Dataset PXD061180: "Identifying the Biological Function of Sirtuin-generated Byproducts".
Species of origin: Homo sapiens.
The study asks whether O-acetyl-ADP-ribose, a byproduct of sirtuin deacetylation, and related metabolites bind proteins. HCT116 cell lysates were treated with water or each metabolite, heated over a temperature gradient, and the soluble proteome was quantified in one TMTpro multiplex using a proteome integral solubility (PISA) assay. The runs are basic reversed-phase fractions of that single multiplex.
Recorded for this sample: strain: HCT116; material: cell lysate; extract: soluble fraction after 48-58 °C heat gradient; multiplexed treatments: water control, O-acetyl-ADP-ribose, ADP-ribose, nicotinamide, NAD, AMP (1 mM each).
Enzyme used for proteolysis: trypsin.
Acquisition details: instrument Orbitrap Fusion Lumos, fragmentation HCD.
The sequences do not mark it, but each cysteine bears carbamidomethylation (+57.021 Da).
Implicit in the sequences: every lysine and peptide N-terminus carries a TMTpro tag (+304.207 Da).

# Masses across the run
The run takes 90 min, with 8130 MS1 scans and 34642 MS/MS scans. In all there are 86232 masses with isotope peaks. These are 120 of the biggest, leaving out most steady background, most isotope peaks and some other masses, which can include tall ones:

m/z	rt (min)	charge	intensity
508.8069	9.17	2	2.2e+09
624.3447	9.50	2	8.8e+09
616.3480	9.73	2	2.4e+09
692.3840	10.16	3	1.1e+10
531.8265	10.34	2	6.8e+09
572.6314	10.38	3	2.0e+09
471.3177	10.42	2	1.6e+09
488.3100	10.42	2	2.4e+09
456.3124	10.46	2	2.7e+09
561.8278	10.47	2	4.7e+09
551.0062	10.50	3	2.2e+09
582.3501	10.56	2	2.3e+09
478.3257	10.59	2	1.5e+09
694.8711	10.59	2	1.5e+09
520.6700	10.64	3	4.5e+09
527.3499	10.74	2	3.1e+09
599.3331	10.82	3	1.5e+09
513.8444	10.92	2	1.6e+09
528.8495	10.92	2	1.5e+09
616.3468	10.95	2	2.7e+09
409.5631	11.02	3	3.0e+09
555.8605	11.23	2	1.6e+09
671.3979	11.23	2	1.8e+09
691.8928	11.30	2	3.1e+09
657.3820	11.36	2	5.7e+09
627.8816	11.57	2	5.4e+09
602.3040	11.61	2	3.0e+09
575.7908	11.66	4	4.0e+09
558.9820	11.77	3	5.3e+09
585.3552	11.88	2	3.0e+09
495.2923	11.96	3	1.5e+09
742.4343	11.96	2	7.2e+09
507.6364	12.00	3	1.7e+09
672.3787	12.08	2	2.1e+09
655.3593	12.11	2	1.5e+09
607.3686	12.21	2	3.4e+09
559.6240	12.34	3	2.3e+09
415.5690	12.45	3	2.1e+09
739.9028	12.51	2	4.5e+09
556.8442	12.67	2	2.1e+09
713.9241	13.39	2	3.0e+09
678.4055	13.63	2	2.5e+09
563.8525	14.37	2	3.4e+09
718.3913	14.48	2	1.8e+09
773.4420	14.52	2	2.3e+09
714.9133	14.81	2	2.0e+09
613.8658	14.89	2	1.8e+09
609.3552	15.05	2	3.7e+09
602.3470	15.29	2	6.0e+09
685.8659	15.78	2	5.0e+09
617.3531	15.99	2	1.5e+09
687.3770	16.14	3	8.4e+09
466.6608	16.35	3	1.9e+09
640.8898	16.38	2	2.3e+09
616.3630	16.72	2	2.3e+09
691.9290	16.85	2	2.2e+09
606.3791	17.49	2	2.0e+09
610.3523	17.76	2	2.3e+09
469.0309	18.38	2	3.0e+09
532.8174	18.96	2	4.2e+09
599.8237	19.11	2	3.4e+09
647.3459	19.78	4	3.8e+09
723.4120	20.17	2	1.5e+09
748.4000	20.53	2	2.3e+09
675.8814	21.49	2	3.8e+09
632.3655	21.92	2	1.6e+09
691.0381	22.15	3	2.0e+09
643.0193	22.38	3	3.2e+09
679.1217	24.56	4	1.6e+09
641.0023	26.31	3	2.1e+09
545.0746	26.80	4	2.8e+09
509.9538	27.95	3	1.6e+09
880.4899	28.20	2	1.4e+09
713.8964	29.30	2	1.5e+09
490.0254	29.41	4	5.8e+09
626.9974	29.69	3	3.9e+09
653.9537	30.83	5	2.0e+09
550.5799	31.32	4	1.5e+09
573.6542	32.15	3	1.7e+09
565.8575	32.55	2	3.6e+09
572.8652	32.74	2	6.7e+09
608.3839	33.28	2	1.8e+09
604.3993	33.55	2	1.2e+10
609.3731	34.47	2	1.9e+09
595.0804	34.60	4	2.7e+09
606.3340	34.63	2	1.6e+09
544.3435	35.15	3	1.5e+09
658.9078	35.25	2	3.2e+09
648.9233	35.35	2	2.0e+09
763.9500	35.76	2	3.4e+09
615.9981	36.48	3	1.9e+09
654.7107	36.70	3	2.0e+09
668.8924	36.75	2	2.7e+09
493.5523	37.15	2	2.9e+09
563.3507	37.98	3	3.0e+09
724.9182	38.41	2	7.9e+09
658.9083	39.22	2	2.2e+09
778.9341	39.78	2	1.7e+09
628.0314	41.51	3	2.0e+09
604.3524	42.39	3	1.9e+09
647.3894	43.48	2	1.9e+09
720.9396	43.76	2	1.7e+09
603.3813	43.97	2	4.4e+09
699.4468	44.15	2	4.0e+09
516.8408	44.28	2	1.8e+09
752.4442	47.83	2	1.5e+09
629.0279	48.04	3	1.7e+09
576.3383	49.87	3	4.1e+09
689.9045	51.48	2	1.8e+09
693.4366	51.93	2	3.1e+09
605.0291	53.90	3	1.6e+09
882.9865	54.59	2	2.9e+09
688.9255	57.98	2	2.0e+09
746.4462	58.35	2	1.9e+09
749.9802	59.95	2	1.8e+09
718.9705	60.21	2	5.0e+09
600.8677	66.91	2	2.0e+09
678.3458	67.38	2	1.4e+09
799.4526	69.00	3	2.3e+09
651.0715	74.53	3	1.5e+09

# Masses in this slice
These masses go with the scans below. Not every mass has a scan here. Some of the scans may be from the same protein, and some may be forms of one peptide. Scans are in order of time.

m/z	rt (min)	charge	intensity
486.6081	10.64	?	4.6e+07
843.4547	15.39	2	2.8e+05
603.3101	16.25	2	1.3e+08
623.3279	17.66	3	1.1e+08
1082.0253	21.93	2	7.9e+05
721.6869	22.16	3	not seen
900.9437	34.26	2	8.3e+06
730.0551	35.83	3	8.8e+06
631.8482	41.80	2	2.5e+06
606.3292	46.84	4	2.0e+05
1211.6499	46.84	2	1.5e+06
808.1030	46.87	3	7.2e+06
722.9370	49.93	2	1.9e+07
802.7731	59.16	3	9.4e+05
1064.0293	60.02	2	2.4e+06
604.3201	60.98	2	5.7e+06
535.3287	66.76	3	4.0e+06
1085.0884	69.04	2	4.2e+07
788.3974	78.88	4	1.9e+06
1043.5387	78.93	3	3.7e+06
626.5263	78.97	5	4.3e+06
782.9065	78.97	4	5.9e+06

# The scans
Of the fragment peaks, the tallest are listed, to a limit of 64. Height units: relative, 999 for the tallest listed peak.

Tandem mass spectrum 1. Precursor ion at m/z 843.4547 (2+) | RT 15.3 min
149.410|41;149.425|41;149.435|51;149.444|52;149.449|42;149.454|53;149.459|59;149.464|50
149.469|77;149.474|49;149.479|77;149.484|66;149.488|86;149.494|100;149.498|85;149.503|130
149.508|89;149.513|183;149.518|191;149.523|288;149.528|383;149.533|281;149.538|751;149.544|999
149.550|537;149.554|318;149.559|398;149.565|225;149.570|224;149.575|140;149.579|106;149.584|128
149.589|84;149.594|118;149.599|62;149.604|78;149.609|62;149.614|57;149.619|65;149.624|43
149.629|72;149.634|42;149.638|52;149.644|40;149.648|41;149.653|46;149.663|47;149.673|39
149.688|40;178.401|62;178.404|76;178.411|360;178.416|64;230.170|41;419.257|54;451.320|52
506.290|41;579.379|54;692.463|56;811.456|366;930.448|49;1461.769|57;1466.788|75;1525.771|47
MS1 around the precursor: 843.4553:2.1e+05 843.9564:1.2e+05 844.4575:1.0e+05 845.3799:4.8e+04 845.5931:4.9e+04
Fragment annotation: y1 at 451.320 | y3 at 579.379 | y4 at 692.463 | b1 at 419.257 | b2 at 506.290 | b6-CH4SO at 930.448 | prec-CH4SO^2+ at 811.456
Sequence: NSPM[Oxidation]EDLGAK
Estimated confidence: fairly confident, 90%

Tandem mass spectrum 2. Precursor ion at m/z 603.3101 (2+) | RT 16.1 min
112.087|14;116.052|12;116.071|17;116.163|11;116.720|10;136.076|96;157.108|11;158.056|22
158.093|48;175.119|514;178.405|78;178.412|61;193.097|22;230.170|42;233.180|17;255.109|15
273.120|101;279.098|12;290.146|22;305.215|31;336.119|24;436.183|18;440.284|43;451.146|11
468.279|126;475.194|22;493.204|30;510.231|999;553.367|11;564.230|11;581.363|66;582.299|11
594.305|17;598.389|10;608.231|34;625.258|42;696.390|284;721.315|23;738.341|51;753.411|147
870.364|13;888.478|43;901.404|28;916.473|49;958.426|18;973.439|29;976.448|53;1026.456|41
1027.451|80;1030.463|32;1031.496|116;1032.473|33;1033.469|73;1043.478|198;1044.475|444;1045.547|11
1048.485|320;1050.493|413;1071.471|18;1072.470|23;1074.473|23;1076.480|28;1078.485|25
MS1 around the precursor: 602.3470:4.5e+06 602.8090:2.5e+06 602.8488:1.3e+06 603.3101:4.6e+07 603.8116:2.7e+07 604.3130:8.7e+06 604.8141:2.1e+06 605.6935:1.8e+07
Fragment annotation: y1 at 175.119 | y2 at 290.146 | y4 at 510.231 | y5 at 625.258 | y6 at 738.341 | b1 at 468.279 | b2 at 581.363 | b3 at 696.390 | b4 at 753.411 | b5 at 916.473 | b6 at 1031.496 | y1-H2O at 157.108 | y1-NH3 at 158.093 | y2-NH3 at 273.120 | y3-NH3 at 436.183 | y4-NH3 at 493.204 | y5-NH3 at 608.231 | y6-NH3 at 721.315 | a1 at 440.284 | a2 at 553.367 | a5 at 888.478 | prec-H2O^2+ at 594.305 | internal YD at 279.098 | internal DGY at 336.119 | internal DGYD at 451.146 | R-NH3 immonium at 112.087 | Y immonium at 136.076 | intact tag at 305.215
Sequence: YLDGYDR
Estimated confidence: confident, 99%

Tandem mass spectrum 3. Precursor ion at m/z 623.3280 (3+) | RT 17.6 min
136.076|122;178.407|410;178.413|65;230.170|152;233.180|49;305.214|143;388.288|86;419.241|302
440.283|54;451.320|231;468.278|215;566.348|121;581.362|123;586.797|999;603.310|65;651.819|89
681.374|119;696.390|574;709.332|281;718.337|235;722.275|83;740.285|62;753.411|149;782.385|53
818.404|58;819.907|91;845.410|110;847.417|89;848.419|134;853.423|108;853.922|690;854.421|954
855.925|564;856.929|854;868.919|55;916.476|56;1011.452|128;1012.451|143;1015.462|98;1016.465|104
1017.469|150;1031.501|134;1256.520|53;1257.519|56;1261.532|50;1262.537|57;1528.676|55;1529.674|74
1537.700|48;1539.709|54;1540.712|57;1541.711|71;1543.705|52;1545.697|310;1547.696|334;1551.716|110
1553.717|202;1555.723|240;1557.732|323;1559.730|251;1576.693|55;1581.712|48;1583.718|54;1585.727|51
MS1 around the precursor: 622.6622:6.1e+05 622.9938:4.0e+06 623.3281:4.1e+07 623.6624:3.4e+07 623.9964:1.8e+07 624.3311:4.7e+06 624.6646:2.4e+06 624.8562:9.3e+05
Against scan 2, the neutral mass is about 662.36 Da heavier. The peaks in common include that scan's b1, b2, b3, b4, b5 and b6.
Fragment annotation: y1 at 451.320 | y2 at 566.348 | y3 at 681.374 | y4^2+ at 419.241 | y7^2+ at 586.797 | b1 at 468.278 | b2 at 581.362 | b3 at 696.390 | b4 at 753.411 | b5 at 916.476 | b6 at 1031.501 | b8^2+ at 651.819 | b9^2+ at 709.332 | a1 at 440.283 | Y immonium at 136.076 | intact tag at 305.214
Sequence: YLDGYDRDDK
Estimated confidence: confident, 99%

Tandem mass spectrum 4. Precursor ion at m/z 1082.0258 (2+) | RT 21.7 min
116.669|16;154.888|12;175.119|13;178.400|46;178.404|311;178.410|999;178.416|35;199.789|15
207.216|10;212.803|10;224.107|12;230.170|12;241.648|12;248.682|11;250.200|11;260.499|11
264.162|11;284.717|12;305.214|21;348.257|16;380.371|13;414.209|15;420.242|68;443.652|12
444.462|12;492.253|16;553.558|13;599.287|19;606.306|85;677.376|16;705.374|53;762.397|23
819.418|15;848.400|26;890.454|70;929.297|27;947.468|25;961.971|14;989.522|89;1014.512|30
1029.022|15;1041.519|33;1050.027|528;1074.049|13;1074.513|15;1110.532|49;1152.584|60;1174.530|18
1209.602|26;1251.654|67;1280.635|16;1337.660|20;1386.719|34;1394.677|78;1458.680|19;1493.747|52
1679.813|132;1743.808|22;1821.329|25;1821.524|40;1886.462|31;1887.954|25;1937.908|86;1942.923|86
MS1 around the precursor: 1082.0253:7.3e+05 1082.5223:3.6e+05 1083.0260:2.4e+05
Fragment annotation: y1 at 175.119 | y9 at 1174.530 | y13 at 1458.680 | y16 at 1743.808 | b1 at 420.242 | b3 at 606.306 | b4 at 705.374 | b5 at 762.397 | b6 at 819.418 | b7 at 890.454 | b8 at 989.522 | b9 at 1152.584 | b10 at 1251.654 | y7-CH4SO at 848.400 | y8-CH4SO at 947.468 | y9-CH4SO at 1110.532 | y10-CH4SO at 1209.602 | y11-CH4SO at 1280.635 | y12-CH4SO at 1337.660 | y13-CH4SO at 1394.677 | y14-CH4SO at 1493.747 | y16-CH4SO at 1679.813 | a4 at 677.376 | prec-CH4SO^2+ at 1050.027 | intact tag at 305.214
Sequence: DGEVGGAVYVYM[Oxidation]NQQGR
Estimated confidence: confident, 99%

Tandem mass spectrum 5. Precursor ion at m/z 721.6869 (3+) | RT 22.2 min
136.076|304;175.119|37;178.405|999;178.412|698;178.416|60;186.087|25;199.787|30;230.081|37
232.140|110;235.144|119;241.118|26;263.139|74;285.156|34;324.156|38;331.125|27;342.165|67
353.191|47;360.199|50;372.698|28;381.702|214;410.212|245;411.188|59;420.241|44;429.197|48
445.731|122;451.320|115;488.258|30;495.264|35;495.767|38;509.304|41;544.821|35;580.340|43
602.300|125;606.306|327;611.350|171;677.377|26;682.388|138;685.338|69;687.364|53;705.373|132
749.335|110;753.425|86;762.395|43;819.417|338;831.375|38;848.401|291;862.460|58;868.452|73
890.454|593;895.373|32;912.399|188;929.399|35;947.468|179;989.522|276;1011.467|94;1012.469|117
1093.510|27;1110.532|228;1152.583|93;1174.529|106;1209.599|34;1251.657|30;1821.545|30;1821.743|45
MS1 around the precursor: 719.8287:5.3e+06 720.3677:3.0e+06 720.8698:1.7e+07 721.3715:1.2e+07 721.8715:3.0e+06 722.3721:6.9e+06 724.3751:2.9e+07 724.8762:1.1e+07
The same neutral mass as scan 4, in a different charge state and at about the same time. Shared peaks include that scan's b5, b6, b7, b8, b9, b10, y1 and y9.
Fragment annotation: y1 at 175.119 | y2 at 232.140 | y3 at 360.199 | y4 at 488.258 | y5 at 602.300 | y6 at 749.335 | y7 at 912.399 | y8 at 1011.467 | y9 at 1174.529 | b1 at 420.241 | b3 at 606.306 | b4 at 705.373 | b5 at 762.395 | b6 at 819.417 | b7 at 890.454 | b8 at 989.522 | b9 at 1152.583 | b10 at 1251.657 | y6-CH4SO at 685.338 | y7-CH4SO at 848.401 | y7-NH3 at 895.373 | y8-CH4SO at 947.468 | y9-CH4SO at 1110.532 | y10-CH4SO at 1209.599 | b4-H2O at 687.364 | a4 at 677.377 | a7 at 862.460 | internal GGA at 186.087 | internal VGGA at 285.156 | Y immonium at 136.076 | y8 13C at 1012.469
Sequence: DGEVGGAVYVYM[Oxidation]NQQGR
Estimated confidence: confident, 99%

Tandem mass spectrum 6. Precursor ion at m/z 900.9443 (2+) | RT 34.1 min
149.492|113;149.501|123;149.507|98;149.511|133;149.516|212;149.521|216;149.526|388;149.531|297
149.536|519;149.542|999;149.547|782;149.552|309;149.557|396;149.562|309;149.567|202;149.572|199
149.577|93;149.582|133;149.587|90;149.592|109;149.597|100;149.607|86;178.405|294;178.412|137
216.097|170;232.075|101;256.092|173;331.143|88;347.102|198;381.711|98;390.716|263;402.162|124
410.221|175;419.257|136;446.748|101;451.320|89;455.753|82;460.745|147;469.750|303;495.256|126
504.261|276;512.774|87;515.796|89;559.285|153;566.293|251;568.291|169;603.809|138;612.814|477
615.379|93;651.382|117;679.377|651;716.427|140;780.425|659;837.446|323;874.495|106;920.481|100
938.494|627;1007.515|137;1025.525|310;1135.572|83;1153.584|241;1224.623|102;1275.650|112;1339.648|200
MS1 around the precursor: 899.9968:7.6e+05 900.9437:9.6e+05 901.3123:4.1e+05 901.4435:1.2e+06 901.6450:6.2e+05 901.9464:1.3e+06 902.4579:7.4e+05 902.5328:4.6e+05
Fragment annotation: b1 at 419.257 | b2 at 566.293 | b3 at 679.377 | b4 at 780.425 | b5 at 837.446 | b6 at 938.494 | b7 at 1025.525 | b8 at 1153.584 | b9 at 1224.623 | b10 at 1339.648 | b3-CH4SO at 615.379 | b4-CH4SO at 716.427 | b6-CH4SO at 874.495 | b6-H2O at 920.481 | b7-H2O at 1007.515 | b8-H2O at 1135.572 | b10-CH4SO at 1275.650 | a3 at 651.382 | internal CAV at 331.143 | internal ADC at 347.102 | internal SQAD at 402.162
Sequence: NM[Oxidation]ITGTSQADCAVL
Estimated confidence: confident, 99%

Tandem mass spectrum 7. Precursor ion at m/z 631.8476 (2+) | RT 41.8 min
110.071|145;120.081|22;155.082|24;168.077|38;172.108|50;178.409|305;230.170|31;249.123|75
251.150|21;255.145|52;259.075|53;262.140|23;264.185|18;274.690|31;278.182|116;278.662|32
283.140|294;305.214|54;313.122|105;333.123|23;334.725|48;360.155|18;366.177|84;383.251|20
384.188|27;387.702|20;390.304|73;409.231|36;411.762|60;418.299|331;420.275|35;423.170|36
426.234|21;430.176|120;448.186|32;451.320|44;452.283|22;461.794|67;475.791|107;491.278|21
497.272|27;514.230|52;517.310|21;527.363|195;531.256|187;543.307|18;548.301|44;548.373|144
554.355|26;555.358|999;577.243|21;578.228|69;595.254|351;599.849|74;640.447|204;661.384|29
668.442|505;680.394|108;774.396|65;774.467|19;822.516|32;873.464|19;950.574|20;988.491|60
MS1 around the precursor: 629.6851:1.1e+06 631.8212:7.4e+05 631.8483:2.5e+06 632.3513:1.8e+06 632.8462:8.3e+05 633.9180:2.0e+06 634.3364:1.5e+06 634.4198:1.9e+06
Fragment annotation: y2 at 313.122 | y5 at 595.254 | b1 at 418.299 | b2 at 555.358 | b3 at 668.442 | b4^2+ at 383.251 | b5 at 822.516 | b5^2+ at 411.762 | b6 at 950.574 | b6^2+ at 475.791 | y2-CH4SO at 249.123 | y3-H2O at 423.170 | y5-CH4SO at 531.256 | y5-NH3 at 578.228 | a1 at 390.304 | a2 at 527.363 | a3 at 640.447 | prec-CH4SO^2+ at 599.849 | internal PG at 155.082 | internal HI at 251.150 | internal PGQ at 283.140 | internal GQM[Oxidation] at 333.123 | internal PGQM[Oxidation] at 430.176 | H immonium at 110.071 | F immonium at 120.081 | intact tag at 305.214
Sequence: LHIPGQM[Oxidation]F
Estimated confidence: confident, 99%

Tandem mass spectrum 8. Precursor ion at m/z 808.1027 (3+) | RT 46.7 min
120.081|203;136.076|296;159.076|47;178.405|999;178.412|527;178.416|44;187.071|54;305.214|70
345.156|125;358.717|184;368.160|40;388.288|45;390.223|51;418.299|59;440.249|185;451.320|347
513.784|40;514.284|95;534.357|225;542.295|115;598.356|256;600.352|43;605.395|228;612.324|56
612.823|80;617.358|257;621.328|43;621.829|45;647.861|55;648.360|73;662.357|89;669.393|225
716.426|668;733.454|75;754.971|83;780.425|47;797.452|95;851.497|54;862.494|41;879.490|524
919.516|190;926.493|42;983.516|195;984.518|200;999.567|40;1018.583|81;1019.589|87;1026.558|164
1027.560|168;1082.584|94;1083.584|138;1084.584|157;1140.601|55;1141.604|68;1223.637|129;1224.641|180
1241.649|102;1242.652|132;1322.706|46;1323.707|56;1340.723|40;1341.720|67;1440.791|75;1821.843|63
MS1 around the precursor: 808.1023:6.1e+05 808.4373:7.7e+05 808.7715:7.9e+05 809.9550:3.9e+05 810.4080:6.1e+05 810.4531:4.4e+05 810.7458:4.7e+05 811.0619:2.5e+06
Fragment annotation: y1 at 451.320 | y2 at 598.356 | y3 at 669.393 | y4 at 797.452 | y5 at 926.493 | y6 at 983.516 | y7 at 1082.584 | b3 at 617.358 | b4 at 716.426 | b5 at 879.490 | b6 at 1026.558 | b7 at 1083.584 | b8 at 1140.601 | b9 at 1241.649 | b10 at 1340.723 | y2-CH4SO at 534.357 | y3-CH4SO at 605.395 | y4-CH4SO at 733.454 | y4-NH3 at 780.425 | y5-CH4SO at 862.494 | y6-CH4SO at 919.516 | y7-CH4SO at 1018.583 | b9-H2O at 1223.637 | b10-H2O at 1322.706 | a5 at 851.497 | internal GT at 159.076 | internal GE at 187.071 | internal YFG at 368.160 | F immonium at 120.081 | Y immonium at 136.076 | intact tag at 305.214 | y6 13C at 984.518 | y7-CH4SO 13C at 1019.589 | b6 13C at 1027.560 | b7 13C at 1084.584 | b8 13C at 1141.604 | b9-H2O 13C at 1224.641 | b9 13C at 1242.652 | b10-H2O 13C at 1323.707
Sequence: PSQVYFGGTVVGEQAM[Oxidation]K
Estimated confidence: confident, 99%

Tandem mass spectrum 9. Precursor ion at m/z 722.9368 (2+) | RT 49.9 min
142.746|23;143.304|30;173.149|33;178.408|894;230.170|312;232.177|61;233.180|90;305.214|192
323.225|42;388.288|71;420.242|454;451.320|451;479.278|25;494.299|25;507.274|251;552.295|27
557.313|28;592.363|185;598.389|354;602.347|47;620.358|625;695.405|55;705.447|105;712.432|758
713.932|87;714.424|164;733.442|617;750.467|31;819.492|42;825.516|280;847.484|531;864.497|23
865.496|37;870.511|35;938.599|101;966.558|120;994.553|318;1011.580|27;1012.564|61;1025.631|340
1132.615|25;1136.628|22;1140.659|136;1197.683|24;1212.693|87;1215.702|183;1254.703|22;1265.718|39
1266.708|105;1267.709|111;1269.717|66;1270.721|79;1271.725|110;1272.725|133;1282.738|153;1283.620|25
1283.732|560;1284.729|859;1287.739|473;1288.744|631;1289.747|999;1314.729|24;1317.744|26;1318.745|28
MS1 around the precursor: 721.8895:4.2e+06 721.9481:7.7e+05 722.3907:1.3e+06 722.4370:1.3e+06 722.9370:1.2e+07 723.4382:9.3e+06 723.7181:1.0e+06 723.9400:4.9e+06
Fragment annotation: y1 at 451.320 | y2 at 598.389 | y3 at 712.432 | y4 at 825.516 | y5 at 938.599 | y6 at 1025.631 | b1 at 420.242 | b2 at 507.274 | b3 at 620.358 | b4 at 733.442 | b5 at 847.484 | b6 at 994.553 | y3-NH3 at 695.405 | b3-H2O at 602.347 | a2 at 479.278 | a3 at 592.363 | a4 at 705.447 | a5 at 819.492 | a6 at 966.558 | prec-H2O^2+ at 713.932 | prec-NH3^2+ at 714.424 | intact tag at 305.214
Sequence: DSLINFK
Estimated confidence: confident, 99%

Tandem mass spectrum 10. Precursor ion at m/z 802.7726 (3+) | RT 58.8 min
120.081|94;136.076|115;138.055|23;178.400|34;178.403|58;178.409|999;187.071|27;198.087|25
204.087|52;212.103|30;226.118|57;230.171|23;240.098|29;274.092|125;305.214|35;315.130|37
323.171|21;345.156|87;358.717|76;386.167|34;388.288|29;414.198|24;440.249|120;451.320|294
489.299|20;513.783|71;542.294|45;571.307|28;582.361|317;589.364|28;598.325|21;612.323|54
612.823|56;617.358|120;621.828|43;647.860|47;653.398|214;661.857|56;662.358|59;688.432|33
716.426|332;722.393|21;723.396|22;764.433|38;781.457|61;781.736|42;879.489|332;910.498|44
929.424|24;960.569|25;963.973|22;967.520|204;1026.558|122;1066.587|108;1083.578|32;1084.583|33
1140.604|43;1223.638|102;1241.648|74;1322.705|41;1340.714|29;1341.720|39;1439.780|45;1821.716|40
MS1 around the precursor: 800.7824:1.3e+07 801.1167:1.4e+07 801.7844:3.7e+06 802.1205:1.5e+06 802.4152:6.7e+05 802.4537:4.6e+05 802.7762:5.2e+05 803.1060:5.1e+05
Against scan 8, this peptide measures about 15.99 Da lighter. Recurring here: that scan's b4, b5, b6, b7, b8, b9, b10 and y1. Shifted by that mass: that scan's y2 to 582.361, y3 to 653.398, y4 to 781.457, y5 to 910.498, y6 to 967.520.
Fragment annotation: y1 at 451.320 | y2 at 582.361 | y3 at 653.398 | y4 at 781.457 | y5 at 910.498 | y6 at 967.520 | y7 at 1066.587 | b2 at 489.299 | b3 at 617.358 | b4 at 716.426 | b5 at 879.489 | b6 at 1026.558 | b7 at 1083.578 | b8 at 1140.604 | b9 at 1241.648 | b10 at 1340.714 | b11 at 1439.780 | y4-NH3 at 764.433 | b9-H2O at 1223.638 | b10-H2O at 1322.705 | a3 at 589.364 | a4 at 688.432 | internal GE at 187.071 | internal GEQ at 315.130 | internal GEQA at 386.167 | internal VGEQ at 414.198 | F immonium at 120.081 | Y immonium at 136.076 | intact tag at 305.214 | b7 13C at 1084.583 | b10 13C at 1341.720
Sequence: PSQVYFGGTVVGEQAMK
Estimated confidence: confident, 99%

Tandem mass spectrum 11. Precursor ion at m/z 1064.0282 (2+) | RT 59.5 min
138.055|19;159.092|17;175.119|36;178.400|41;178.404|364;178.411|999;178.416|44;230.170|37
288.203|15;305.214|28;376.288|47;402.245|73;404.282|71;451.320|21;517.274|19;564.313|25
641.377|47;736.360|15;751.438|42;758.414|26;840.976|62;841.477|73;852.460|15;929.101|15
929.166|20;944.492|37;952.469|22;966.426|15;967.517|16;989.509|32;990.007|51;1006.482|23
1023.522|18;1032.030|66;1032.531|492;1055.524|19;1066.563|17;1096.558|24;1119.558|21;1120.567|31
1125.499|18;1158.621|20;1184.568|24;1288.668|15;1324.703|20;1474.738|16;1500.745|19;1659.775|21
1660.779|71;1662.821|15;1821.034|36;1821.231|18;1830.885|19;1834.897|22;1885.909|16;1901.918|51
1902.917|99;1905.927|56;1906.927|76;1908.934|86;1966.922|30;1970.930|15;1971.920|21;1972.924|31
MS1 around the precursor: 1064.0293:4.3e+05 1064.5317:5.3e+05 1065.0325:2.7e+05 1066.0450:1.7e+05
Fragment annotation: y1 at 175.119 | y2 at 288.203 | y3 at 402.245 | y4 at 517.274 | y6 at 758.414 | y7 at 944.492 | y9 at 1158.621 | b1 at 404.282 | b2 at 564.313 | y13-CH4SO at 1659.775 | b6-CH4SO at 1006.482 | a1 at 376.288 | prec-CH4SO^2+ at 1032.030 | prec-NH3^2+ at 1055.524 | W immonium at 159.092 | intact tag at 305.214
Sequence: VCM[Oxidation]EETLWLQDNIR
Estimated confidence: fairly confident, 90%

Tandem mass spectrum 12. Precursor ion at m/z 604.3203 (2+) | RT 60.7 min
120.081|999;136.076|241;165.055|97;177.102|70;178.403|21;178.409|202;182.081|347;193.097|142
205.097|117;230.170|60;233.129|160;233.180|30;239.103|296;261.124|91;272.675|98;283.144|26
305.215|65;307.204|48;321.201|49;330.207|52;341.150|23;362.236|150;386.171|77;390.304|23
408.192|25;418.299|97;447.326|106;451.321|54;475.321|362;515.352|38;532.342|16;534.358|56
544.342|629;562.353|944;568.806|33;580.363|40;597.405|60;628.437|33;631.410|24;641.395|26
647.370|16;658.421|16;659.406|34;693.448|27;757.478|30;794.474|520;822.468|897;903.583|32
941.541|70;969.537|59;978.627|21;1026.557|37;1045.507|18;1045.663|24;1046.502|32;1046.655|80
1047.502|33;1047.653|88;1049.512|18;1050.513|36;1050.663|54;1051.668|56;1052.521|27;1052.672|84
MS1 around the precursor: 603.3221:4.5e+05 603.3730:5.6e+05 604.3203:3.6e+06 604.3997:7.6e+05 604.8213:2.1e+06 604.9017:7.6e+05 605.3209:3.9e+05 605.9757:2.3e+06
Fragment annotation: y1 at 182.081 | y2 at 239.103 | y3 at 386.171 | b1 at 362.236 | b2 at 475.321 | b3 at 562.353 | b4 at 659.406 | b5 at 822.468 | b6 at 969.537 | b7 at 1026.557 | b3-H2O at 544.342 | b4-H2O at 641.395 | a2 at 447.326 | a3 at 534.358 | a4 at 631.410 | a5 at 794.474 | a6 at 941.541 | internal FG-CO at 177.102 | internal FG at 205.097 | internal PY-CO at 233.129 | internal PY at 261.124 | internal PYF at 408.192 | F immonium at 120.081 | Y immonium at 136.076 | intact tag at 305.215
Sequence: GISPYFGY
Estimated confidence: confident, 99%

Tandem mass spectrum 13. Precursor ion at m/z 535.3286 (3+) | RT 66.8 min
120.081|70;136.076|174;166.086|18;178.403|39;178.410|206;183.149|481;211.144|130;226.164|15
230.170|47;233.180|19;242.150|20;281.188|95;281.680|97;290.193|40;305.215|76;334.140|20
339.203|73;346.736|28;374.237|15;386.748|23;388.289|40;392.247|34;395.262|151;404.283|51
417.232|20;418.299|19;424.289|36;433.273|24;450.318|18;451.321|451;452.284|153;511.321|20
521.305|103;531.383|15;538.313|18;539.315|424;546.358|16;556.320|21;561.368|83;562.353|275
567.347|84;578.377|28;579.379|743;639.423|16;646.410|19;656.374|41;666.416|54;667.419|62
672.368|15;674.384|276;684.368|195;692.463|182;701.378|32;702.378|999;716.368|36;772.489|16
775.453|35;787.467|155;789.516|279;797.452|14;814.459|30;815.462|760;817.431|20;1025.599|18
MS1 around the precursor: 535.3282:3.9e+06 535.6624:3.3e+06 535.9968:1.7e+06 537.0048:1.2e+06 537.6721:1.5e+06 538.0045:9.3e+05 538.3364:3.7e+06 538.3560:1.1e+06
Fragment annotation: y1 at 451.321 | y1^2+ at 226.164 | y2 at 579.379 | y2^2+ at 290.193 | y3 at 692.463 | y3^2+ at 346.736 | y4 at 789.516 | y4^2+ at 395.262 | b1 at 452.284 | b2 at 539.315 | b3 at 702.378 | b4 at 815.462 | b6 at 1025.599 | y2-H2O at 561.368 | y2-NH3 at 562.353 | y2-NH3^2+ at 281.680 | y4-NH3 at 772.489 | y4-NH3^2+ at 386.748 | b2-H2O at 521.305 | b3-H2O at 684.368 | b4-H2O at 797.452 | a1 at 424.289 | a2 at 511.321 | a3 at 674.384 | a4 at 787.467 | internal LP-CO at 183.149 | internal LP at 211.144 | internal IQ at 242.150 | internal PIQ at 339.203 | F immonium at 120.081 | Y immonium at 136.076 | intact tag at 305.215
Sequence: FSYLPIQK
Estimated confidence: confident, 99%

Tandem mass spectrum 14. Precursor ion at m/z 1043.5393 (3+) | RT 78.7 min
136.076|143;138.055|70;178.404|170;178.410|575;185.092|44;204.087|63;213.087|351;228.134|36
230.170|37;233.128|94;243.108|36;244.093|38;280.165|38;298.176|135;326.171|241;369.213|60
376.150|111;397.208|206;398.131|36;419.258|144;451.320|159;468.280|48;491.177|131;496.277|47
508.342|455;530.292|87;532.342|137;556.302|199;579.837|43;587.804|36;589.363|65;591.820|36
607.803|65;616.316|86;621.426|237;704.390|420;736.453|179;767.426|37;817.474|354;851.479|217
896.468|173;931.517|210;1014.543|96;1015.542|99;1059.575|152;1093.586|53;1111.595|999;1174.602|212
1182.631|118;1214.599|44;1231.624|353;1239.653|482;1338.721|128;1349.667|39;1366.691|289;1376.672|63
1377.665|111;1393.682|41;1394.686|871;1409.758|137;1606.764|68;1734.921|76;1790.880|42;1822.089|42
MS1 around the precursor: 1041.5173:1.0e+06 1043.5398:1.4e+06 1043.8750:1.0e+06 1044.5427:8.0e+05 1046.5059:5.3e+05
Fragment annotation: y1 at 451.320 | y2 at 508.342 | y3 at 621.426 | y4 at 736.453 | y5 at 851.479 | y6 at 1014.543 | y7 at 1111.595 | y7^2+ at 556.302 | y8 at 1182.631 | y8^2+ at 591.820 | y9 at 1239.653 | y10 at 1338.721 | y11 at 1409.758 | y14 at 1734.921 | b1 at 419.258 | b2 at 532.342 | b3 at 589.363 | b4 at 704.390 | b5 at 817.474 | b6 at 931.517 | b7 at 1059.575 | b8 at 1174.602 | b9 at 1231.624 | b10 at 1394.686 | b12 at 1606.764 | b14 at 1790.880 | y7-H2O at 1093.586 | b9-NH3 at 1214.599 | b10-H2O at 1376.672 | b10-NH3 at 1377.665 | a10 at 1366.691 | internal PD-CO at 185.092 | internal PD at 213.087 | internal IN at 228.134 | internal NQ at 243.108 | internal QD at 244.093 | internal PDI at 326.171 | internal YPD at 376.150 | internal PDIA at 397.208 | internal PYDD at 491.177 | internal PDIAV at 496.277 | Y immonium at 136.076 | y6 13C at 1015.542
Sequence: NIGDINQDGYPDIAVGAPYDDLGK
Estimated confidence: confident, 99%

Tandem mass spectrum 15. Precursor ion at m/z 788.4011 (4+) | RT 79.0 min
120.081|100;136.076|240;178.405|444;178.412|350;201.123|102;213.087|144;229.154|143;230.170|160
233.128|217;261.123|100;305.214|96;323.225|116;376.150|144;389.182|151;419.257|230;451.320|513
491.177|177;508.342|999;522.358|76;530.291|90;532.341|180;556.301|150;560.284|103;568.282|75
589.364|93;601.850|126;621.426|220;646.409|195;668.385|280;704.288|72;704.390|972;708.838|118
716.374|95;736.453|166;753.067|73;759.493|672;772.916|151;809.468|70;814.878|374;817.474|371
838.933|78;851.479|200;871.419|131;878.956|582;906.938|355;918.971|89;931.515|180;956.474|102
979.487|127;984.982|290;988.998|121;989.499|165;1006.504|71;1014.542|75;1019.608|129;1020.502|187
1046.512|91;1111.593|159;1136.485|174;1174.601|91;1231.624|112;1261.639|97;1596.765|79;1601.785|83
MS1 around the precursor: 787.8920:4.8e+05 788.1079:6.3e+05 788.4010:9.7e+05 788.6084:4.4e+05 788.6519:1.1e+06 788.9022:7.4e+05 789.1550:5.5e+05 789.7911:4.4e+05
Fragment annotation: none made
Sequence: unidentified

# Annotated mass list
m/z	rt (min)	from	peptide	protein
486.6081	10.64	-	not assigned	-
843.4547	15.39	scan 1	NSPM[Oxidation]EDLGAK	TBC1D9B
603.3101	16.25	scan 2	YLDGYDR	ANP32A (or a close relative)
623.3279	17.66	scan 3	YLDGYDRDDK	ANP32A
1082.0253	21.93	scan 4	DGEVGGAVYVYM[Oxidation]NQQGR	ITGA6
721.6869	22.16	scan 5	DGEVGGAVYVYM[Oxidation]NQQGR	ITGA6
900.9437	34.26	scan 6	NM[Oxidation]ITGTSQADCAVL	EEF1A1 (or a close relative)
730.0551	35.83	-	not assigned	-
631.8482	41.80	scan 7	LHIPGQM[Oxidation]F	TBC1D9B
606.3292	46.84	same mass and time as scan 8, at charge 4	PSQVYFGGTVVGEQAM[Oxidation]K	ITGA6
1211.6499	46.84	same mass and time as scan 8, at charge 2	PSQVYFGGTVVGEQAM[Oxidation]K	ITGA6
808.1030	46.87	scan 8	PSQVYFGGTVVGEQAM[Oxidation]K	ITGA6
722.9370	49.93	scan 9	DSLINFK	TBC1D9B
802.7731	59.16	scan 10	PSQVYFGGTVVGEQAMK	ITGA6
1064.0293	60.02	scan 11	VCM[Oxidation]EETLWLQDNIR	ITGA6
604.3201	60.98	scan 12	GISPYFGY	ITGA6
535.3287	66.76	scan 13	FSYLPIQK	ITGA6
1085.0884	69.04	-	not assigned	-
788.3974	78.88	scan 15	not assigned	-
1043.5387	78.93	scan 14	NIGDINQDGYPDIAVGAPYDDLGK	ITGA6
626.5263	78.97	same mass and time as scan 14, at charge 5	NIGDINQDGYPDIAVGAPYDDLGK	ITGA6
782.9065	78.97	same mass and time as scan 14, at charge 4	NIGDINQDGYPDIAVGAPYDDLGK	ITGA6

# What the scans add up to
- Scans 1, 7 and 9: 3 peptides of TBC1 domain family member 9B (TBC1D9B, Q66K14). These scans cover residues 317-324, 462-471 and 896-902 of its 1250 residues.
- Scans 2 and 3: 2 peptides of Acidic leucine-rich nuclear phosphoprotein 32 family member A (ANP32A, P39687). These scans cover residues 144-153 of its 249 residues. 1 of the peptides could also come from a close relative.
- Scans 4, 5, 8, 10, 11, 12, 13 and 14: 6 peptides of Integrin alpha-6 (ITGA6, P23229). These scans cover residues 383-399, 422-445, 466-473, 600-613, 691-698 and 844-860 of its 1130 residues.